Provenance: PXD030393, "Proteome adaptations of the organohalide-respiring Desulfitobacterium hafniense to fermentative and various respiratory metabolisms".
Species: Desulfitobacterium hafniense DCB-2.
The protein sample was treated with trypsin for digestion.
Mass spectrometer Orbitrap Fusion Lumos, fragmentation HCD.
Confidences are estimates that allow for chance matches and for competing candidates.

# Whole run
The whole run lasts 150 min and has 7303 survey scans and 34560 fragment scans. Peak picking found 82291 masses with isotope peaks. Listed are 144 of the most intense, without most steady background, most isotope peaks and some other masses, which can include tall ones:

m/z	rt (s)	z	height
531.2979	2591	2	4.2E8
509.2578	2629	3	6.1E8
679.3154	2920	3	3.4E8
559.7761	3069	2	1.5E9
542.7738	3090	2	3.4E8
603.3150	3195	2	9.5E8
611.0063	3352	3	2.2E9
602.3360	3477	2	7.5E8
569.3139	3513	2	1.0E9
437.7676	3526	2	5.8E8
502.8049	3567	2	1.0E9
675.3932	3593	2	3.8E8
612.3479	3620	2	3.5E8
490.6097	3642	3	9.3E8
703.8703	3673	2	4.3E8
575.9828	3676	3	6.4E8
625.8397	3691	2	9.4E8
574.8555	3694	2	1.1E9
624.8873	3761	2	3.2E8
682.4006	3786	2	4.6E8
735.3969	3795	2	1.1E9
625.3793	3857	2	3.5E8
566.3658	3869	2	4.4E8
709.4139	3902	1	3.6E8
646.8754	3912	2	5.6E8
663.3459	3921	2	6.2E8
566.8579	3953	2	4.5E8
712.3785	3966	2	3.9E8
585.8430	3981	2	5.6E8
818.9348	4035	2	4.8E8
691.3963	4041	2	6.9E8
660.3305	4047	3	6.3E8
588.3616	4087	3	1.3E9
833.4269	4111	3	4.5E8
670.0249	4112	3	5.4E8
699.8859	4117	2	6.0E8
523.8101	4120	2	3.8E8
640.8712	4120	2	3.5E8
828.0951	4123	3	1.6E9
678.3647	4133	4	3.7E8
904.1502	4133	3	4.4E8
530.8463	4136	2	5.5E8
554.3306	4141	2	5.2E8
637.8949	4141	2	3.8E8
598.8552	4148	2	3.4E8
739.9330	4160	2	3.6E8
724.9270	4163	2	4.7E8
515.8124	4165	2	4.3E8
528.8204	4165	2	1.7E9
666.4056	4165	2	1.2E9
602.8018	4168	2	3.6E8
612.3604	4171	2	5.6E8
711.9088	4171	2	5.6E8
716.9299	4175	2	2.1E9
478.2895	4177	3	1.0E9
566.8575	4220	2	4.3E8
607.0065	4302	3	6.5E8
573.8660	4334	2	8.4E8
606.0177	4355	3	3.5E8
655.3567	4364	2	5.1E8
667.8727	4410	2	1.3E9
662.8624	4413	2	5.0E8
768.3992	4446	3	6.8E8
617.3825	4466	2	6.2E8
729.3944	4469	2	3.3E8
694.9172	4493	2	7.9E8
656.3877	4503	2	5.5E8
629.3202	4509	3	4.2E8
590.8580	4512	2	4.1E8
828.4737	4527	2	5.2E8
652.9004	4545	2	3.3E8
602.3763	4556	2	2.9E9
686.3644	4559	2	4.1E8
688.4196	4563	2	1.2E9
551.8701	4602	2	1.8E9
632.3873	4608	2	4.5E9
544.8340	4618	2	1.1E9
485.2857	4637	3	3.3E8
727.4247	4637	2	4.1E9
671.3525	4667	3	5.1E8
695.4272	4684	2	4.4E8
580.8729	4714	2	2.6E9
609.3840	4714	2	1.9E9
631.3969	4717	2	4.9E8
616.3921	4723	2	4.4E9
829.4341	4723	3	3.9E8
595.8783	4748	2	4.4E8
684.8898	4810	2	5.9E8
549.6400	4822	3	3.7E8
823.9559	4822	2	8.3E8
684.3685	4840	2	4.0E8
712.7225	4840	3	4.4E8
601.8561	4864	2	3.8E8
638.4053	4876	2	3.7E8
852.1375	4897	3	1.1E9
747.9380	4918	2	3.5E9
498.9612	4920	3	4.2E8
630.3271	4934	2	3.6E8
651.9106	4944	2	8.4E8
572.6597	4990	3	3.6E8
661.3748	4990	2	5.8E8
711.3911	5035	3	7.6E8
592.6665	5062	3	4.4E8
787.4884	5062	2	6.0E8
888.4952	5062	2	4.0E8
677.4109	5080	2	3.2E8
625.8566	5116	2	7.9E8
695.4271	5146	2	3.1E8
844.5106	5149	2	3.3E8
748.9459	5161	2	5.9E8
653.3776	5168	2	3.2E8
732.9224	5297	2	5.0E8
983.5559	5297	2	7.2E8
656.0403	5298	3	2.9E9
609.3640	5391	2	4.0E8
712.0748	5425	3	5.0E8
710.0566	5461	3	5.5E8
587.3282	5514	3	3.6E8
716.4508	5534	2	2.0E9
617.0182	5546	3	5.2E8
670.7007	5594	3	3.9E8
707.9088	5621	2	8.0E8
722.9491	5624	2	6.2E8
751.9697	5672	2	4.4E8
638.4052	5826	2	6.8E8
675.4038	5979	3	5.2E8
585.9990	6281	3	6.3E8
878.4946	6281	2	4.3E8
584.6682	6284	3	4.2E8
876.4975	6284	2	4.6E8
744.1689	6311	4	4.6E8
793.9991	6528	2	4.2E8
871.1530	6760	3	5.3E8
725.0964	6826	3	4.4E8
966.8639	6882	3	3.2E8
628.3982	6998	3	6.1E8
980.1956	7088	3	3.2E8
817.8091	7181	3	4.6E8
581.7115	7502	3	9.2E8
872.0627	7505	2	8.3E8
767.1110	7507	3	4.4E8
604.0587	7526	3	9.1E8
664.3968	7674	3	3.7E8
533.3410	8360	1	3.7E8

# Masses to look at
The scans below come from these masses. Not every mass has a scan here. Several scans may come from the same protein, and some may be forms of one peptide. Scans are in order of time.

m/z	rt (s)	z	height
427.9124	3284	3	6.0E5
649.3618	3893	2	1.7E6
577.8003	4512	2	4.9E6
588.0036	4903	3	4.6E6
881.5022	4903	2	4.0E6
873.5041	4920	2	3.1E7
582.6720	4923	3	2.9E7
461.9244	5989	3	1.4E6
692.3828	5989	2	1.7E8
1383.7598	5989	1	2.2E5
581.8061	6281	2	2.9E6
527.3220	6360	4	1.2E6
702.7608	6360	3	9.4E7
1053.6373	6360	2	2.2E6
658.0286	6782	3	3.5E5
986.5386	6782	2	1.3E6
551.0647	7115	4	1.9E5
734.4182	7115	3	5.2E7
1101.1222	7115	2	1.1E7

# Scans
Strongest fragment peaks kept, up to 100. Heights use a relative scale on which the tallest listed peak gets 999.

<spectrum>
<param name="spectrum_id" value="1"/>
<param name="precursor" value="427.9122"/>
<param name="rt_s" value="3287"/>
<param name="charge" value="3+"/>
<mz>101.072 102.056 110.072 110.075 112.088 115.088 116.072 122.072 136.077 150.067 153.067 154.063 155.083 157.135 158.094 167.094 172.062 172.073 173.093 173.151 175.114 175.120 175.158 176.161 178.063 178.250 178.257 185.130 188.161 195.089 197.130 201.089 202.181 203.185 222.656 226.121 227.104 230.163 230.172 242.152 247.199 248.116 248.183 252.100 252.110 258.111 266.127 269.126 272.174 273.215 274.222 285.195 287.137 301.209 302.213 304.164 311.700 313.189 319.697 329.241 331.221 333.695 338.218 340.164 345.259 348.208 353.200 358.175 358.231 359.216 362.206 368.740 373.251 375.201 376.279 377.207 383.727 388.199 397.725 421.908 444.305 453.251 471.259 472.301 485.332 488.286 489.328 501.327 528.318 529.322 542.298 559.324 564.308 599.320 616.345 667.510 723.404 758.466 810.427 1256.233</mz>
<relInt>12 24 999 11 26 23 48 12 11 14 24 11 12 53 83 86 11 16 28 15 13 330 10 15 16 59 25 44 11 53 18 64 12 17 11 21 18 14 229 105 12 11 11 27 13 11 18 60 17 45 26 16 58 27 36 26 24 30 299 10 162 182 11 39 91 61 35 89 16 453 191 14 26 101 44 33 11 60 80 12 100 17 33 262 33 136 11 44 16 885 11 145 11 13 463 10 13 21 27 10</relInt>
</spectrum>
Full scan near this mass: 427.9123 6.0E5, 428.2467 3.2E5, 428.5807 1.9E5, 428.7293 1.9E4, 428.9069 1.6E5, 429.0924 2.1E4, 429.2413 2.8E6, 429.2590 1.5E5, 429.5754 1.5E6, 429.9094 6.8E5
Plausible peptides:
  [TMT6plex]-EIGHGALAER (confidence 0.99)
From: Polyribonucleotide nucleotidyltransferase (pnp, B8FR00)
Assignments: imm E (102.056), imm H (110.072), imm R-17 (112.088), internal AL-28 (157.135), y1-17 (158.094), internal GH-28 (167.094), internal AE-28 (173.093), y1 (175.120), internal AL (185.130), internal GH (195.089), internal AE (201.089), whole tag (230.172), internal GAL (242.152), internal GHG (252.110), internal HGA (266.127), y2-17 (287.137), y2 (304.164), internal GALA (313.189), a1 (331.221), b4(2+) (333.695), b5-18(2+) (353.200), y3-17 (358.175), b1 (359.216), b5(2+) (362.206), y3 (375.201), y7(2+) (377.207), b6(2+) (397.725), prec-18(3+) (421.908), a2 (444.305), y9-18(2+) (453.251), y4-17 (471.259), b2 (472.301), y4 (488.286), a3 (501.327), b3 (529.322), y5-17 (542.298), y5 (559.324), y6-17 (599.320), y6 (616.345), b5 (723.404), y8 (810.427)

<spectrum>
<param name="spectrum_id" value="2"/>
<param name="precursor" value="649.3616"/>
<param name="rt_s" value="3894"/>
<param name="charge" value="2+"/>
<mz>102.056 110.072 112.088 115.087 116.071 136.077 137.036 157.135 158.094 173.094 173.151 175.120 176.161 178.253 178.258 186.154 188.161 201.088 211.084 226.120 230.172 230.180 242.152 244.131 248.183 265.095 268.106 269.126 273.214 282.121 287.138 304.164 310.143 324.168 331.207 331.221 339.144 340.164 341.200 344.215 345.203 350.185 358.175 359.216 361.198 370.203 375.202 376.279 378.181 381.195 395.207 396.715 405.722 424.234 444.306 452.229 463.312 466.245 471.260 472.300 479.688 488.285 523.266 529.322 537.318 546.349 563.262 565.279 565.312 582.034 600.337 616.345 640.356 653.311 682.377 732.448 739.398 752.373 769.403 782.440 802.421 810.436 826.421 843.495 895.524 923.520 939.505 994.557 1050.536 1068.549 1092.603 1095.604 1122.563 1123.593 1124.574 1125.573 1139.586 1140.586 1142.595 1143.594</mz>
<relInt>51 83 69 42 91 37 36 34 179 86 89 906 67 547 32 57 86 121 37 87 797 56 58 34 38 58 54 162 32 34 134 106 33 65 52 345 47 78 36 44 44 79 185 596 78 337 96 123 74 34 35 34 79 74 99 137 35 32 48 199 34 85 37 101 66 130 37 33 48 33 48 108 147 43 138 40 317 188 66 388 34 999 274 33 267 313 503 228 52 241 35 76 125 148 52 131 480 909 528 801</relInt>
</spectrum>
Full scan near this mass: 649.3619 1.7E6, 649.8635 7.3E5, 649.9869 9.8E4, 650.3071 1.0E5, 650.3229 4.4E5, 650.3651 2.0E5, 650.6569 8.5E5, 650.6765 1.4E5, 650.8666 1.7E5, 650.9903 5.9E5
Against scan 1, this peptide measures about 15.99 Da heavier. Recurring here: scan 1's b1, b2, b3, y1, y2, y3, y4 and y6. Shifted by that mass, divided by the ion's charge: that scan's b5 to 739.398, b5(2+) to 370.203, b6(2+) to 405.722, y8 to 826.421.
Plausible peptides:
  [TMT6plex]-EIGH[Oxidation]GALAER (confidence 0.90)
From: Polyribonucleotide nucleotidyltransferase (pnp, B8FR00)
Assignments: imm E (102.056), imm H (110.072), imm R-17 (112.088), y1-17 (158.094), internal AE-28 (173.094), y1 (175.120), internal AE (201.088), internal GH[Oxidation] (211.084), whole tag (230.172), internal GAL (242.152), internal GH[Oxidation]G (268.106), internal H[Oxidation]GA (282.121), y2-17 (287.138), y2 (304.164), internal IGH[Oxidation] (324.168), a1 (331.221), internal GH[Oxidation]GA (339.144), y3-17 (358.175), b1 (359.216), b5-18(2+) (361.198), b5(2+) (370.203), y3 (375.202), internal H[Oxidation]GAL (395.207), b6-18(2+) (396.715), b6(2+) (405.722), a2 (444.306), y4-17 (471.260), b2 (472.300), y4 (488.285), b3 (529.322), y6 (616.345), prec-18(2+) (640.356), b4 (682.377), b5 (739.398), y7-17 (752.373), y7 (769.403), a6 (782.440), b6 (810.436), y8 (826.421), a7 (895.524), b7 (923.520), y9 (939.505), b8 (994.557), a9 (1095.604), b9 (1123.593)

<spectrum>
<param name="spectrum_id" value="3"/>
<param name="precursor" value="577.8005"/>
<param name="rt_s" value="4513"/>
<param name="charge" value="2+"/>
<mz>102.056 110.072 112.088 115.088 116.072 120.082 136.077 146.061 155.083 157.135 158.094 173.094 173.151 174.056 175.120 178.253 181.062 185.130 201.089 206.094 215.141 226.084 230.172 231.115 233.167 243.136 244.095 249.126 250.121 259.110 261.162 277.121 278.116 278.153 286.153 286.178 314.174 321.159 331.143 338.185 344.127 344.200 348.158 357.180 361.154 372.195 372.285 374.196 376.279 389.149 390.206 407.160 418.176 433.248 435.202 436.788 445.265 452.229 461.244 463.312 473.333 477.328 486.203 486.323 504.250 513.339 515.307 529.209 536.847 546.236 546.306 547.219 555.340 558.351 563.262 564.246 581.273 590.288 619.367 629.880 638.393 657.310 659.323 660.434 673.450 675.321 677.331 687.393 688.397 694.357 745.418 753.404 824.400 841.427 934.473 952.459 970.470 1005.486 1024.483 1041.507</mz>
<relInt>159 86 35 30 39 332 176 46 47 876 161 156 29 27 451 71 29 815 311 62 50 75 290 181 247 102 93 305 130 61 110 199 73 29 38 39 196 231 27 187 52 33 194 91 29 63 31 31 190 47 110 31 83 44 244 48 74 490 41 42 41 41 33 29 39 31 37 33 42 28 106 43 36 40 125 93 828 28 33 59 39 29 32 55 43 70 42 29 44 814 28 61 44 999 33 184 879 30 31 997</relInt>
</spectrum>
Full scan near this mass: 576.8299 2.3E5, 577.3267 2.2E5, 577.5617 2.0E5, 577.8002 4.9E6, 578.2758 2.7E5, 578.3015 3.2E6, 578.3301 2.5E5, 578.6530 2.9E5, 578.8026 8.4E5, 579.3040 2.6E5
Plausible peptides:
  IAEFIENYR (confidence 0.99)
From: Polyribonucleotide nucleotidyltransferase (pnp, B8FR00)
Assignments: imm E (102.056), imm R-17 (112.088), imm F (120.082), imm Y (136.077), a2 (157.135), y1-17 (158.094), internal AE-28 (173.094), y1 (175.120), b2 (185.130), internal AE (201.089), internal IE-28 (215.141), internal EN-18 (226.084), internal FI-28 (233.167), internal IE (243.136), internal EN (244.095), internal EF-28 (249.126), internal NY-28 (250.121), internal EF-18 (259.110), internal FI (261.162), internal EF (277.121), internal NY (278.116), a3 (286.178), b3 (314.174), y2-17 (321.159), y2 (338.185), internal AEF (348.158), internal IEN (357.180), internal EFI-18 (372.195), internal ENY-18 (389.149), internal EFI (390.206), internal ENY (407.160), a4 (433.248), y3-17 (435.202), y3 (452.229), b4 (461.244), internal FIEN (504.250), y4-18 (563.262), y4-17 (564.246), y4 (581.273), y5-17 (677.331), y5 (694.357), y6-17 (824.400), y6 (841.427), y7-18 (952.459), y7 (970.470), y8-17 (1024.483), y8 (1041.507)

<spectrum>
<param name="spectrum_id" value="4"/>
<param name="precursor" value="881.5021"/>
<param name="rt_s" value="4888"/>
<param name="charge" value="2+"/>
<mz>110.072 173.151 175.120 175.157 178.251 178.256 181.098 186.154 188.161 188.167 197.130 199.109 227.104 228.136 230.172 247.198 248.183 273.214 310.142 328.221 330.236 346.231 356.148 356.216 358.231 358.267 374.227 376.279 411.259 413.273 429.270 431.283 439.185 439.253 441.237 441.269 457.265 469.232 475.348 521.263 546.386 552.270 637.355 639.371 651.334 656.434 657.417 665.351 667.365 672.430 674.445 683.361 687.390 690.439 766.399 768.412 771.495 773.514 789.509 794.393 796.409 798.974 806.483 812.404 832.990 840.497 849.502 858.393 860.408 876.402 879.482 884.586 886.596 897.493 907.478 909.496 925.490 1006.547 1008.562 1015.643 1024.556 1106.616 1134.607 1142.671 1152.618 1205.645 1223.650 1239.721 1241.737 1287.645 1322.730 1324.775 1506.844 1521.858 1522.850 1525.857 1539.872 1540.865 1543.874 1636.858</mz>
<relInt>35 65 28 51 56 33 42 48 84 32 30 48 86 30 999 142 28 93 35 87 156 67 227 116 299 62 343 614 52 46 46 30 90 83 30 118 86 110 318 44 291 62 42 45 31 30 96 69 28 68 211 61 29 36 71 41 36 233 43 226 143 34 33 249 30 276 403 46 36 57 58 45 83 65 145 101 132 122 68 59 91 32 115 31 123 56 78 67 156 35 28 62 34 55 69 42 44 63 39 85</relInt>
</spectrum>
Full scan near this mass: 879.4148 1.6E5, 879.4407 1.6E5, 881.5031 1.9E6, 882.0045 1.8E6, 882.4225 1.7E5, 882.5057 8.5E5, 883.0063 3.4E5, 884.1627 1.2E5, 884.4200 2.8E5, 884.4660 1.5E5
Plausible peptides:
  [TMT6plex]-QM[Dioxidation]PEEIVQAVK[TMT6plex] (confidence 0.90)
From: Polyribonucleotide nucleotidyltransferase (pnp, B8FR00)
Assignments: whole tag (230.172), a1 (330.236), internal PEE (356.148), b1 (358.231), y1-18 (358.267), y1 (376.279), internal PEEI (469.232), y2 (475.348), b2 (521.263), y3 (546.386), y4-18 (656.434), y4-17 (657.417), y4 (674.445), y5 (773.514), b5-18 (858.393), b5 (876.402), y6 (886.596), y7 (1015.643), y9 (1241.737), b9 (1287.645)

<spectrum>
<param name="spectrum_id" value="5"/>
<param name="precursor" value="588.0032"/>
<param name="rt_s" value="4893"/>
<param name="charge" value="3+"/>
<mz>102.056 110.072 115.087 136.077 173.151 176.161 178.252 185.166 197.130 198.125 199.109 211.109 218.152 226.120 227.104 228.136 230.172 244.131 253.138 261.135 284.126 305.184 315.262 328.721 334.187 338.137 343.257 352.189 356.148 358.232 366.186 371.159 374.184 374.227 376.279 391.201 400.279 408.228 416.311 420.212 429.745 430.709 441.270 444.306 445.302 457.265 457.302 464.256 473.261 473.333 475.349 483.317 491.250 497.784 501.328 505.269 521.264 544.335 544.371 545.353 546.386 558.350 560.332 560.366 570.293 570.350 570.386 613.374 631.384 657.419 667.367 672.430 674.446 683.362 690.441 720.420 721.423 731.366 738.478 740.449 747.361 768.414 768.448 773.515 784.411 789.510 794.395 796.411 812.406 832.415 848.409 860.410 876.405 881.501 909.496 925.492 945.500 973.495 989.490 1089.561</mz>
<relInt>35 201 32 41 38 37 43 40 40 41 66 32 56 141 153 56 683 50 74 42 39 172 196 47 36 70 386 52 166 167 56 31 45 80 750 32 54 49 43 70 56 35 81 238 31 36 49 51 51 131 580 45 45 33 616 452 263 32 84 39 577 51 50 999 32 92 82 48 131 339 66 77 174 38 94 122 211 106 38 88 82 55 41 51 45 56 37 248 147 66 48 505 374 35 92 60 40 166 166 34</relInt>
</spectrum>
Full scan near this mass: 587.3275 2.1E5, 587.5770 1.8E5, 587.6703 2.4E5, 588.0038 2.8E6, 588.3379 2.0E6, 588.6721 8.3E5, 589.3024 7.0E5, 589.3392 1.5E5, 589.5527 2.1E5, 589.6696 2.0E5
Same neutral mass as scan 4, at another charge and at about the same time. A modification may sit on another residue here, which would move the fragments between the two sites. The peaks in common include that scan's b1, b5, y1, y2, y3, y4 and y5.
Plausible peptides:
  [TMT6plex]-QM[Oxidation]P[Oxidation]EEIVQAVK[TMT6plex] (confidence 0.55)
From: Polyribonucleotide nucleotidyltransferase (pnp, B8FR00), if the peptide is right
Assignments: imm E (102.056), whole tag (230.172), b1 (358.232), y1 (376.279), b2-64 (441.270), y2 (475.349), b2 (505.269), y3 (546.386), y4-17 (657.419), y4 (674.446), b4-64 (683.362), b4 (747.361), y5 (773.515), b5-64 (812.406), a5 (848.409), b5 (876.405), prec(2+) (881.501), b6-64 (925.492), b6 (989.490)

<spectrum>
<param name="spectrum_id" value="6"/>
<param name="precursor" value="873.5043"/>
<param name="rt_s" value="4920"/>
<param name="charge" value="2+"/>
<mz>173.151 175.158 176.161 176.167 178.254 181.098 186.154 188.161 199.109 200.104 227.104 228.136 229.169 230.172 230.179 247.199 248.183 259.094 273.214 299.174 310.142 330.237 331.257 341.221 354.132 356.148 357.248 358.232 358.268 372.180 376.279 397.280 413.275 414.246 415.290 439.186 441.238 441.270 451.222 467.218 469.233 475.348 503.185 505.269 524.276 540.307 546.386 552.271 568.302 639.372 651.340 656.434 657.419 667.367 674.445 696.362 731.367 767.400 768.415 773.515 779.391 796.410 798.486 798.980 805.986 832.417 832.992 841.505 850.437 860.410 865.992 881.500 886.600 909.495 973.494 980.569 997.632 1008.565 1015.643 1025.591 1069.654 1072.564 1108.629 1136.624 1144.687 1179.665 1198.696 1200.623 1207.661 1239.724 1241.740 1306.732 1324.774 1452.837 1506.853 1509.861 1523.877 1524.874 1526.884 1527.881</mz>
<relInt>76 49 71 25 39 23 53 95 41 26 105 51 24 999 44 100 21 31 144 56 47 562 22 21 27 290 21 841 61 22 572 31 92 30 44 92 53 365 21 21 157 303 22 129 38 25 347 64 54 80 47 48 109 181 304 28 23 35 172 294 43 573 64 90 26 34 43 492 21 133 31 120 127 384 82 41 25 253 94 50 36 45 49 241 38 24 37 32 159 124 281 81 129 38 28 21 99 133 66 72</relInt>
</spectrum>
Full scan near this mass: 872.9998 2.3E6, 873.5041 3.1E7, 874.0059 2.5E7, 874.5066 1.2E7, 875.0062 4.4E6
Against scan 4, the neutral mass is about 16.00 Da lighter. Shared peaks include that scan's y1, y2, y3, y4, y5, y6, y7 and y9. Moved by the same mass: scan 4's b2 to 505.269, b5 to 860.410.
Plausible peptides:
  [TMT6plex]-QM[Oxidation]PEEIVQAVK[TMT6plex] (confidence 0.99)
From: Polyribonucleotide nucleotidyltransferase (pnp, B8FR00)
Assignments: whole tag (230.172), internal VQA (299.174), a1 (330.237), internal IVQ (341.221), internal PEE (356.148), b1 (358.232), y1-18 (358.268), internal EEI (372.180), y1 (376.279), b2-64 (441.270), internal PEEI (469.233), y2 (475.348), internal M[Oxidation]PEE (503.185), b2 (505.269), y3 (546.386), internal PEEIV (568.302), y4-18 (656.434), y4-17 (657.419), b4-64 (667.367), y4 (674.445), internal PEEIVQ (696.362), b4 (731.367), y5 (773.515), b5-64 (796.410), a5 (832.417), prec-64(2+) (841.505), b5 (860.410), y6 (886.600), b6-64 (909.495), b6 (973.494), y7-18 (997.632), b7-64 (1008.565), y7 (1015.643), b7 (1072.564), b8-64 (1136.624), y8 (1144.687), b8 (1200.623), b9-64 (1207.661), y9 (1241.740), b10-64 (1306.732), y10-64 (1324.774)

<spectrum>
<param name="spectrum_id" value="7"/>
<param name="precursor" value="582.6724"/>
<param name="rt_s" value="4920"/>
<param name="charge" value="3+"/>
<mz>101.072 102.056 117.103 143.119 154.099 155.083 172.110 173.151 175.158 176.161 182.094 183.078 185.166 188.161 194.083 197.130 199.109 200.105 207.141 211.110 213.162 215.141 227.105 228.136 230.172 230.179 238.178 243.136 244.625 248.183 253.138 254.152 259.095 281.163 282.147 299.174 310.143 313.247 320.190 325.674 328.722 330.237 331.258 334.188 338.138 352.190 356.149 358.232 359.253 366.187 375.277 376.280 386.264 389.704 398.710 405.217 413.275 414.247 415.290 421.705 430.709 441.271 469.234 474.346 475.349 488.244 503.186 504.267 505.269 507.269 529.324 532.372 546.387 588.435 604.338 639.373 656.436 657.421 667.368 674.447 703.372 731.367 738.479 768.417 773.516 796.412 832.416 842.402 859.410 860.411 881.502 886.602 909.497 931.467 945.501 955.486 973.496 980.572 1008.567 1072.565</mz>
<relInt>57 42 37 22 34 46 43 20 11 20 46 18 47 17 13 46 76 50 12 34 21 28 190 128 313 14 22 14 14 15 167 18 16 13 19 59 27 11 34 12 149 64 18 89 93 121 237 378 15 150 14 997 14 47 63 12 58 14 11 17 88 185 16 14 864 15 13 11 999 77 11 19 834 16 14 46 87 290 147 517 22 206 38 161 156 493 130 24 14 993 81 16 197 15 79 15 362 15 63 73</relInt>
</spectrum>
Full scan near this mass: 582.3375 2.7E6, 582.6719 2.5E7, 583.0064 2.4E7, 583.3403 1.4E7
The same neutral mass as scan 6, at another charge and at about the same time. Recurring here: scan 6's b6, b7, y1, y2, y3, y4, y5 and y6.
Plausible peptides:
  [TMT6plex]-QM[Oxidation]PEEIVQAVK[TMT6plex] (confidence 0.99)
From: Polyribonucleotide nucleotidyltransferase (pnp, B8FR00)
Assignments: imm Q (101.072), imm E (102.056), internal QA-28 (172.110), internal IV-28 (185.166), internal PE-28 (199.109), internal QA (200.105), internal IV (213.162), internal EI-28 (215.141), internal PE (227.105), internal VQ (228.136), whole tag (230.172), y2(2+) (238.178), internal EI (243.136), internal EE (259.095), internal VQA (299.174), a1 (330.237), internal PEE-18 (338.138), internal PEE (356.149), b1 (358.232), y1-17 (359.253), y1 (376.280), b2-64 (441.271), internal PEEI (469.234), y2 (475.349), b2-17 (488.244), internal M[Oxidation]PEE (503.186), b2 (505.269), y3 (546.387), y4-18 (656.436), y4-17 (657.421), b4-64 (667.368), y4 (674.447), a4 (703.372), b4 (731.367), y5 (773.516), b5-64 (796.412), a5 (832.416), b5-18 (842.402), b5 (860.411), y6 (886.602), b6-64 (909.497), a6 (945.501), b6-18 (955.486), b6 (973.496), b7-64 (1008.567), b7 (1072.565)

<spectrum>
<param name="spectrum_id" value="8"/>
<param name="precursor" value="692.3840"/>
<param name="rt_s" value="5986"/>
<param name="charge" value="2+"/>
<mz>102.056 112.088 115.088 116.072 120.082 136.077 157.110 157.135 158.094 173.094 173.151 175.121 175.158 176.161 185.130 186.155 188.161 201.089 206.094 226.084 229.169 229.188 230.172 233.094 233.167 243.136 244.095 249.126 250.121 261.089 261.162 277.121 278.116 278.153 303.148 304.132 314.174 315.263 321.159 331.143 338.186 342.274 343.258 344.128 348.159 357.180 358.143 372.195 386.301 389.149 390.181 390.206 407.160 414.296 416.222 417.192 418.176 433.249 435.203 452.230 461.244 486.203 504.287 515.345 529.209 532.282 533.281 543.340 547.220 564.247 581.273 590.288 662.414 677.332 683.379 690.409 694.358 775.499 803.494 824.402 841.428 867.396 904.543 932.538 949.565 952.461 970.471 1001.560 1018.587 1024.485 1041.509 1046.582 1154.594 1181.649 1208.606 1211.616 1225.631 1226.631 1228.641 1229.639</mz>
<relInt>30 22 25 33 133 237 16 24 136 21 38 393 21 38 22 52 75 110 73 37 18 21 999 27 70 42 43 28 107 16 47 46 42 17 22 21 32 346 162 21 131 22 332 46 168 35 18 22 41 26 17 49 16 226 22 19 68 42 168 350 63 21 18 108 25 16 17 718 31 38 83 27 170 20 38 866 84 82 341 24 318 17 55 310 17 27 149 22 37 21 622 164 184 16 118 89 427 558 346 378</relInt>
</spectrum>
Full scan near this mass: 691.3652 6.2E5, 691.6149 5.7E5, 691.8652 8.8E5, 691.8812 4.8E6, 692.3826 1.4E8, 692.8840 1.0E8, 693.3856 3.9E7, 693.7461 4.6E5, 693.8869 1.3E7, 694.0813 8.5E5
Compared with scan 3, this peptide measures about 229.17 Da heavier. The peaks in common include scan 3's y1, y2, y3, y4, y5, y6, y7 and y8. Shifted by that mass: scan 3's b2 to 414.296, b3 to 543.340, b4 to 690.409.
Plausible peptides:
  [TMT6plex]-IAEFIENYR (confidence 0.99)
From: Polyribonucleotide nucleotidyltransferase (pnp, B8FR00)
Assignments: imm E (102.056), imm R-17 (112.088), imm F (120.082), imm Y (136.077), y1-18 (157.110), y1-17 (158.094), internal AE-28 (173.094), y1 (175.121), internal AE (201.089), internal EN-18 (226.084), whole tag (230.172), internal FI-28 (233.167), internal IE (243.136), internal EN (244.095), internal EF-28 (249.126), internal NY-28 (250.121), internal FI (261.162), internal EF (277.121), internal NY (278.116), a1 (315.263), y2-17 (321.159), y2 (338.186), b1 (343.258), internal AEF (348.159), internal IEN (357.180), internal EFI-18 (372.195), a2 (386.301), internal ENY-18 (389.149), internal EFI (390.206), internal ENY (407.160), b2 (414.296), y3-17 (435.203), y3 (452.230), internal AEFI (461.244), a3 (515.345), b3 (543.340), y4-17 (564.247), y4 (581.273), a4 (662.414), y5-17 (677.332), prec-18(2+) (683.379), b4 (690.409), y5 (694.358), a5 (775.499), b5 (803.494), y6-17 (824.402), y6 (841.428), a6 (904.543), b6 (932.538), y7-18 (952.461), y7 (970.471), a7 (1018.587), y8-17 (1024.485), y8 (1041.509), b7 (1046.582)

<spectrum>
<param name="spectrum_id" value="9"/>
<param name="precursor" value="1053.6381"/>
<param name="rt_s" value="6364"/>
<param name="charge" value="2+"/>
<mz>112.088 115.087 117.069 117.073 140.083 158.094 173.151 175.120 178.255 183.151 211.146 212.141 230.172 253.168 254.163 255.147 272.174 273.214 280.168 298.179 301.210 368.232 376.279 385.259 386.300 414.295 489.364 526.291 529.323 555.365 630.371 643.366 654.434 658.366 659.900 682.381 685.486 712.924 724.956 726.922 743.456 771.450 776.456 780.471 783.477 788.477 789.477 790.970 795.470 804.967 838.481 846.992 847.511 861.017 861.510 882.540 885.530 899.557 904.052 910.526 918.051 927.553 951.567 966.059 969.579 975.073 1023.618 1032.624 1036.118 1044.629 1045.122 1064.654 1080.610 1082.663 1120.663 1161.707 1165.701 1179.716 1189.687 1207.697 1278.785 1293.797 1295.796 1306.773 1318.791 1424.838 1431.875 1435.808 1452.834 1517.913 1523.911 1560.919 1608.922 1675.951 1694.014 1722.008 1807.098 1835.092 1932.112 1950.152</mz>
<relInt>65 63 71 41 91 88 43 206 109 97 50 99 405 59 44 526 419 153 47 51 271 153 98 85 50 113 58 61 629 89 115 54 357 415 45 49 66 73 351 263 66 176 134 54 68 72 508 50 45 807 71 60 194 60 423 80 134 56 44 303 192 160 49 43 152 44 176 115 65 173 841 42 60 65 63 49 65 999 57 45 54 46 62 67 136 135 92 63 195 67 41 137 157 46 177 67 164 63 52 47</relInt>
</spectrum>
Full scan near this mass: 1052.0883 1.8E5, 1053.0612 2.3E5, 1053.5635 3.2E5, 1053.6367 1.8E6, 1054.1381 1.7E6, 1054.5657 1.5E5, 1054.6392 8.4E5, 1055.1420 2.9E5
Plausible peptides:
  [TMT6plex]-ALDEIRPISVEVGILPR (confidence 0.99)
From: Polyribonucleotide nucleotidyltransferase (pnp, B8FR00)
Assignments: imm R-17 (112.088), y1-17 (158.094), y1 (175.120), internal PI-28 (183.151), internal PI (211.146), whole tag (230.172), y2-18 (254.163), y2-17 (255.147), y2 (272.174), a1 (273.214), internal PIS-18 (280.168), internal PIS (298.179), b1 (301.210), y3-17 (368.232), y3 (385.259), a2 (386.300), b2 (414.295), internal PISVE (526.291), b3 (529.323), y5 (555.365), a4 (630.371), y6 (654.434), b4 (658.366), y12-17(2+) (659.900), y13(2+) (724.956), b11(2+) (726.922), a5 (743.456), b5 (771.450), b12(2+) (776.456), y14-18(2+) (780.471), y7 (783.477), y14(2+) (789.477), b13(2+) (804.967), y15-17(2+) (838.481), y15(2+) (846.992), b14(2+) (861.510), y8 (882.540), a6 (899.557), b6-17 (910.526), b15(2+) (918.051), b6 (927.553), y9-18 (951.567), y9 (969.579), prec-18(2+) (1044.629), prec-17(2+) (1045.122), y10-18 (1064.654), y10 (1082.663), b8-17 (1120.663), y11-18 (1161.707), y11 (1179.716), b9-17 (1207.697), b10-17 (1306.773), y12-17 (1318.791), a11 (1424.838), y13-17 (1431.875), b11-17 (1435.808), b11 (1452.834), y14-17 (1560.919), b13 (1608.922), y15-17 (1675.951), a14 (1694.014), b14 (1722.008), a15 (1807.098), b15 (1835.092)

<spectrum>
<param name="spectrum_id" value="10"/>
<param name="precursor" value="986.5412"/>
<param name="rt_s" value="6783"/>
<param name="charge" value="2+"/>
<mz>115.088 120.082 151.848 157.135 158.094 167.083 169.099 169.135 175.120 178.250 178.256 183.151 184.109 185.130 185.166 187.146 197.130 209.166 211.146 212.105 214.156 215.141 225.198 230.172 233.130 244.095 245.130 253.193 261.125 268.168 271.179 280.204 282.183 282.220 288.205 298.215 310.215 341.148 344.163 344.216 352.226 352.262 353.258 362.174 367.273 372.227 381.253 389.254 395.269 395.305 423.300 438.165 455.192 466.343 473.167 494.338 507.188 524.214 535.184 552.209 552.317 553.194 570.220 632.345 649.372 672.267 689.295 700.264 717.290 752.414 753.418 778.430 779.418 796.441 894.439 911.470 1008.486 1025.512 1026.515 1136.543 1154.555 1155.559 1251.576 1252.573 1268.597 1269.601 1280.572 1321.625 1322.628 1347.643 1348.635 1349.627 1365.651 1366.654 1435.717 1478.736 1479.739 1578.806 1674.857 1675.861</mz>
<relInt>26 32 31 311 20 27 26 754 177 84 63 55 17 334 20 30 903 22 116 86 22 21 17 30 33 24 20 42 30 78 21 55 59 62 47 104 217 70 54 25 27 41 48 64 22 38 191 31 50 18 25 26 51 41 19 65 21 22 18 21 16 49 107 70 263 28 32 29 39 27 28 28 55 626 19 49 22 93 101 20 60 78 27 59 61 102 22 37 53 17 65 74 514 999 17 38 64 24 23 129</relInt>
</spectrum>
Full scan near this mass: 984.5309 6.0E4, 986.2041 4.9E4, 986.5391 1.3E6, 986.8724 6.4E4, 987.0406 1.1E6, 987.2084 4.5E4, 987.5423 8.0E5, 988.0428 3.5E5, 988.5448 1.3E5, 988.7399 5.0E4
Plausible peptides:
  ALLPVIPNENDFPYTIR (confidence 0.99)
From: Polyribonucleotide nucleotidyltransferase (pnp, B8FR00)
Assignments: imm F (120.082), a2 (157.135), y1-17 (158.094), y1 (175.120), b2 (185.130), y2-17 (271.179), b3-18 (280.204), y2 (288.205), b3 (298.215), internal LPV (310.215), internal PNE (341.148), internal PYT-18 (344.163), internal PYT (362.174), a4 (367.273), y3-17 (372.227), y3 (389.254), b4 (395.269), internal LLPV (423.300), internal PNEN (455.192), a5 (466.343), internal NEND (473.167), b5 (494.338), y4 (552.317), internal PNEND (570.220), y5-17 (632.345), y5 (649.372), internal PNENDF (717.290), y6-18 (778.430), y6-17 (779.418), y6 (796.441), y7-17 (894.439), y7 (911.470), y8-17 (1008.486), y8 (1025.512), y8 13C (1026.515), y9-18 (1136.543), y9 (1154.555), y9 13C (1155.559), y10-17 (1251.576), y10 (1268.597), y11-18 (1347.643), y11-17 (1348.635), y11-17 13C (1349.627), y11 (1365.651), y12 (1478.736), y12 13C (1479.739), y14 (1674.857)

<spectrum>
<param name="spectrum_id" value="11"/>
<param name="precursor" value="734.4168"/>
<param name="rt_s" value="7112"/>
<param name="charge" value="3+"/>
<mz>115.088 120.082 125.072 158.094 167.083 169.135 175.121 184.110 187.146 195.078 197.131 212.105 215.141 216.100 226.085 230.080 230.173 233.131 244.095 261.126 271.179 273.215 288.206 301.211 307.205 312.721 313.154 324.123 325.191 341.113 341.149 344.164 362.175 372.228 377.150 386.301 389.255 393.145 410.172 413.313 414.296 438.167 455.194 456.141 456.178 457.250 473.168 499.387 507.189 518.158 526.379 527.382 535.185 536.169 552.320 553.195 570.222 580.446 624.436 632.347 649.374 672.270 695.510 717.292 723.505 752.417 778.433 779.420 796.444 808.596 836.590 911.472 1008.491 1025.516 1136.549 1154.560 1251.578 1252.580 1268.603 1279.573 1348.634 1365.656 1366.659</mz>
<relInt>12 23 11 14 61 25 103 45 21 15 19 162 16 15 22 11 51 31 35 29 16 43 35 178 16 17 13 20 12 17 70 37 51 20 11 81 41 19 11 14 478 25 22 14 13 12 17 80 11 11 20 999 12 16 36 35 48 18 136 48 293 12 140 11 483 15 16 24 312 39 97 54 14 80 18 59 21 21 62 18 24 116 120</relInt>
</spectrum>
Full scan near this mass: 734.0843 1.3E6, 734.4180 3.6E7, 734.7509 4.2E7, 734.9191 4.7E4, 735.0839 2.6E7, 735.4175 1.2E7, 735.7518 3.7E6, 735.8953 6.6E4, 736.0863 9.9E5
Against scan 10, the neutral mass is about 229.16 Da heavier. The peaks in common include scan 10's y4, y5, y6, y7, y8, y9, y10 and y11. Shifted by that mass: that scan's b2 to 414.296, b3 to 527.382, b4 to 624.436, b5 to 723.505.
Plausible peptides:
  [TMT6plex]-ALLPVIPNENDFPYTIR (confidence 0.99)
From: Polyribonucleotide nucleotidyltransferase (pnp, B8FR00)
Assignments: imm F (120.082), y1-17 (158.094), internal PV-28 (169.135), y1 (175.121), internal PN-28 (184.110), internal TI-28 (187.146), internal PV (197.131), internal PN (212.105), internal TI (215.141), internal NE-28 (216.100), internal NE-18 (226.085), internal ND (230.080), whole tag (230.173), internal PY-28 (233.131), internal NE (244.095), internal PY (261.126), y2-17 (271.179), a1 (273.215), y2 (288.206), b1 (301.211), y5(2+) (325.191), internal PNE (341.149), internal PYT-18 (344.164), internal PYT (362.175), y3-17 (372.228), internal NDF (377.150), a2 (386.301), y3 (389.255), b2 (414.296), internal PNEN (455.194), internal NEND (473.168), a3 (499.387), b3 (527.382), y4 (552.320), internal PNEND (570.222), b4 (624.436), y5-17 (632.347), y5 (649.374), a5 (695.510), internal PNENDF (717.292), b5 (723.505), y6-18 (778.433), y6-17 (779.420), y6 (796.444), a6 (808.596), b6 (836.590), y7 (911.472), y8-17 (1008.491), y8 (1025.516), y9-18 (1136.549), y9 (1154.560), y10-17 (1251.578), y10-17 13C (1252.580), y10 (1268.603), y11-17 (1348.634), y11 (1365.656), y11 13C (1366.659)

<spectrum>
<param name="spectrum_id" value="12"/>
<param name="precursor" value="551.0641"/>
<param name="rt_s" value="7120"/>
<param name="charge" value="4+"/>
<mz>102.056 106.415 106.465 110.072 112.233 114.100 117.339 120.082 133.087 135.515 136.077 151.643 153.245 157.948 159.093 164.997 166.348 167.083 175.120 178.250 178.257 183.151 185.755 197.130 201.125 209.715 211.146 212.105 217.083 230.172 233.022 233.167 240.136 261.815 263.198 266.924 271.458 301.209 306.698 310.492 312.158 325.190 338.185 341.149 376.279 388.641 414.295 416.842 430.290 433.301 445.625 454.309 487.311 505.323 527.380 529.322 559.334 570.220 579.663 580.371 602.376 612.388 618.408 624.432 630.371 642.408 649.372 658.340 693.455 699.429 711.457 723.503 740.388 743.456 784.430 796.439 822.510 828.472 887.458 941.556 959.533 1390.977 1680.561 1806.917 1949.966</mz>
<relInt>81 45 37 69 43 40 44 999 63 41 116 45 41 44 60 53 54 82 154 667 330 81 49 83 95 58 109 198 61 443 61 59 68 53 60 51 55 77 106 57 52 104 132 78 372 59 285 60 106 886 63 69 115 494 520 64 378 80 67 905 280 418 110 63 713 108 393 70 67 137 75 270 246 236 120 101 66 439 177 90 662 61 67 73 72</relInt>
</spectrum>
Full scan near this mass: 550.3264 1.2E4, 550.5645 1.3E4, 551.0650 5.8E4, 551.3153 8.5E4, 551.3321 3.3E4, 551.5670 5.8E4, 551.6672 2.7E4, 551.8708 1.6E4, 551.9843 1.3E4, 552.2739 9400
The same neutral mass as scan 11, in a different charge state and at about the same time. Shared peaks include scan 11's b2, b3, b4, b5, y1, y5, y5(2+) and y6.
Plausible peptides:
  [TMT6plex]-ALLPVIPNENDFPYTIR (confidence 0.99)
From: Polyribonucleotide nucleotidyltransferase (pnp, B8FR00)
Assignments: imm E (102.056), imm F (120.082), imm Y (136.077), y1 (175.120), whole tag (230.172), b1 (301.209), y5(2+) (325.190), internal PNE (341.149), b2 (414.295), b3 (527.380), internal PNEND (570.220), b4 (624.432), y5 (649.372), b5 (723.503), y6 (796.439)

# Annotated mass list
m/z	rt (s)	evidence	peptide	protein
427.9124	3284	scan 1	[TMT6plex]-EIGHGALAER	pnp
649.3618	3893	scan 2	[TMT6plex]-EIGH[Oxidation]GALAER	pnp
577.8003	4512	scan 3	IAEFIENYR	pnp
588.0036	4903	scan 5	[TMT6plex]-QM[Oxidation]P[Oxidation]EEIVQAVK[TMT6plex] (uncertain)	pnp, if the peptide is right
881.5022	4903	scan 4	[TMT6plex]-QM[Dioxidation]PEEIVQAVK[TMT6plex]	pnp
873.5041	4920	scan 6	[TMT6plex]-QM[Oxidation]PEEIVQAVK[TMT6plex]	pnp
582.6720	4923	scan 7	[TMT6plex]-QM[Oxidation]PEEIVQAVK[TMT6plex]	pnp
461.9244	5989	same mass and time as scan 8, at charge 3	[TMT6plex]-IAEFIENYR	pnp
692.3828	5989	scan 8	[TMT6plex]-IAEFIENYR	pnp
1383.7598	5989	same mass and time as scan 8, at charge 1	[TMT6plex]-IAEFIENYR	pnp
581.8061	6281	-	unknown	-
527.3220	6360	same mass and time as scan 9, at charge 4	[TMT6plex]-ALDEIRPISVEVGILPR	pnp
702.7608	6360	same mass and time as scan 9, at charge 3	[TMT6plex]-ALDEIRPISVEVGILPR	pnp
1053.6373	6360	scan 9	[TMT6plex]-ALDEIRPISVEVGILPR	pnp
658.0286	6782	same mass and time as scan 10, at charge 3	ALLPVIPNENDFPYTIR	pnp
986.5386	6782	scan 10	ALLPVIPNENDFPYTIR	pnp
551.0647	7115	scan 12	[TMT6plex]-ALLPVIPNENDFPYTIR	pnp
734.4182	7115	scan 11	[TMT6plex]-ALLPVIPNENDFPYTIR	pnp
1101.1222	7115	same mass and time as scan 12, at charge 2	[TMT6plex]-ALLPVIPNENDFPYTIR	pnp

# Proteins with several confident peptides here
- Scans 1, 2, 3, 4, 6, 7, 8, 9, 10, 11 and 12: 5 peptides of Polyribonucleotide nucleotidyltransferase (pnp, B8FR00). These scans cover residues 216-224, 243-253, 325-341 and 405-431 of its 723 residues. Scan 5 may belong here too.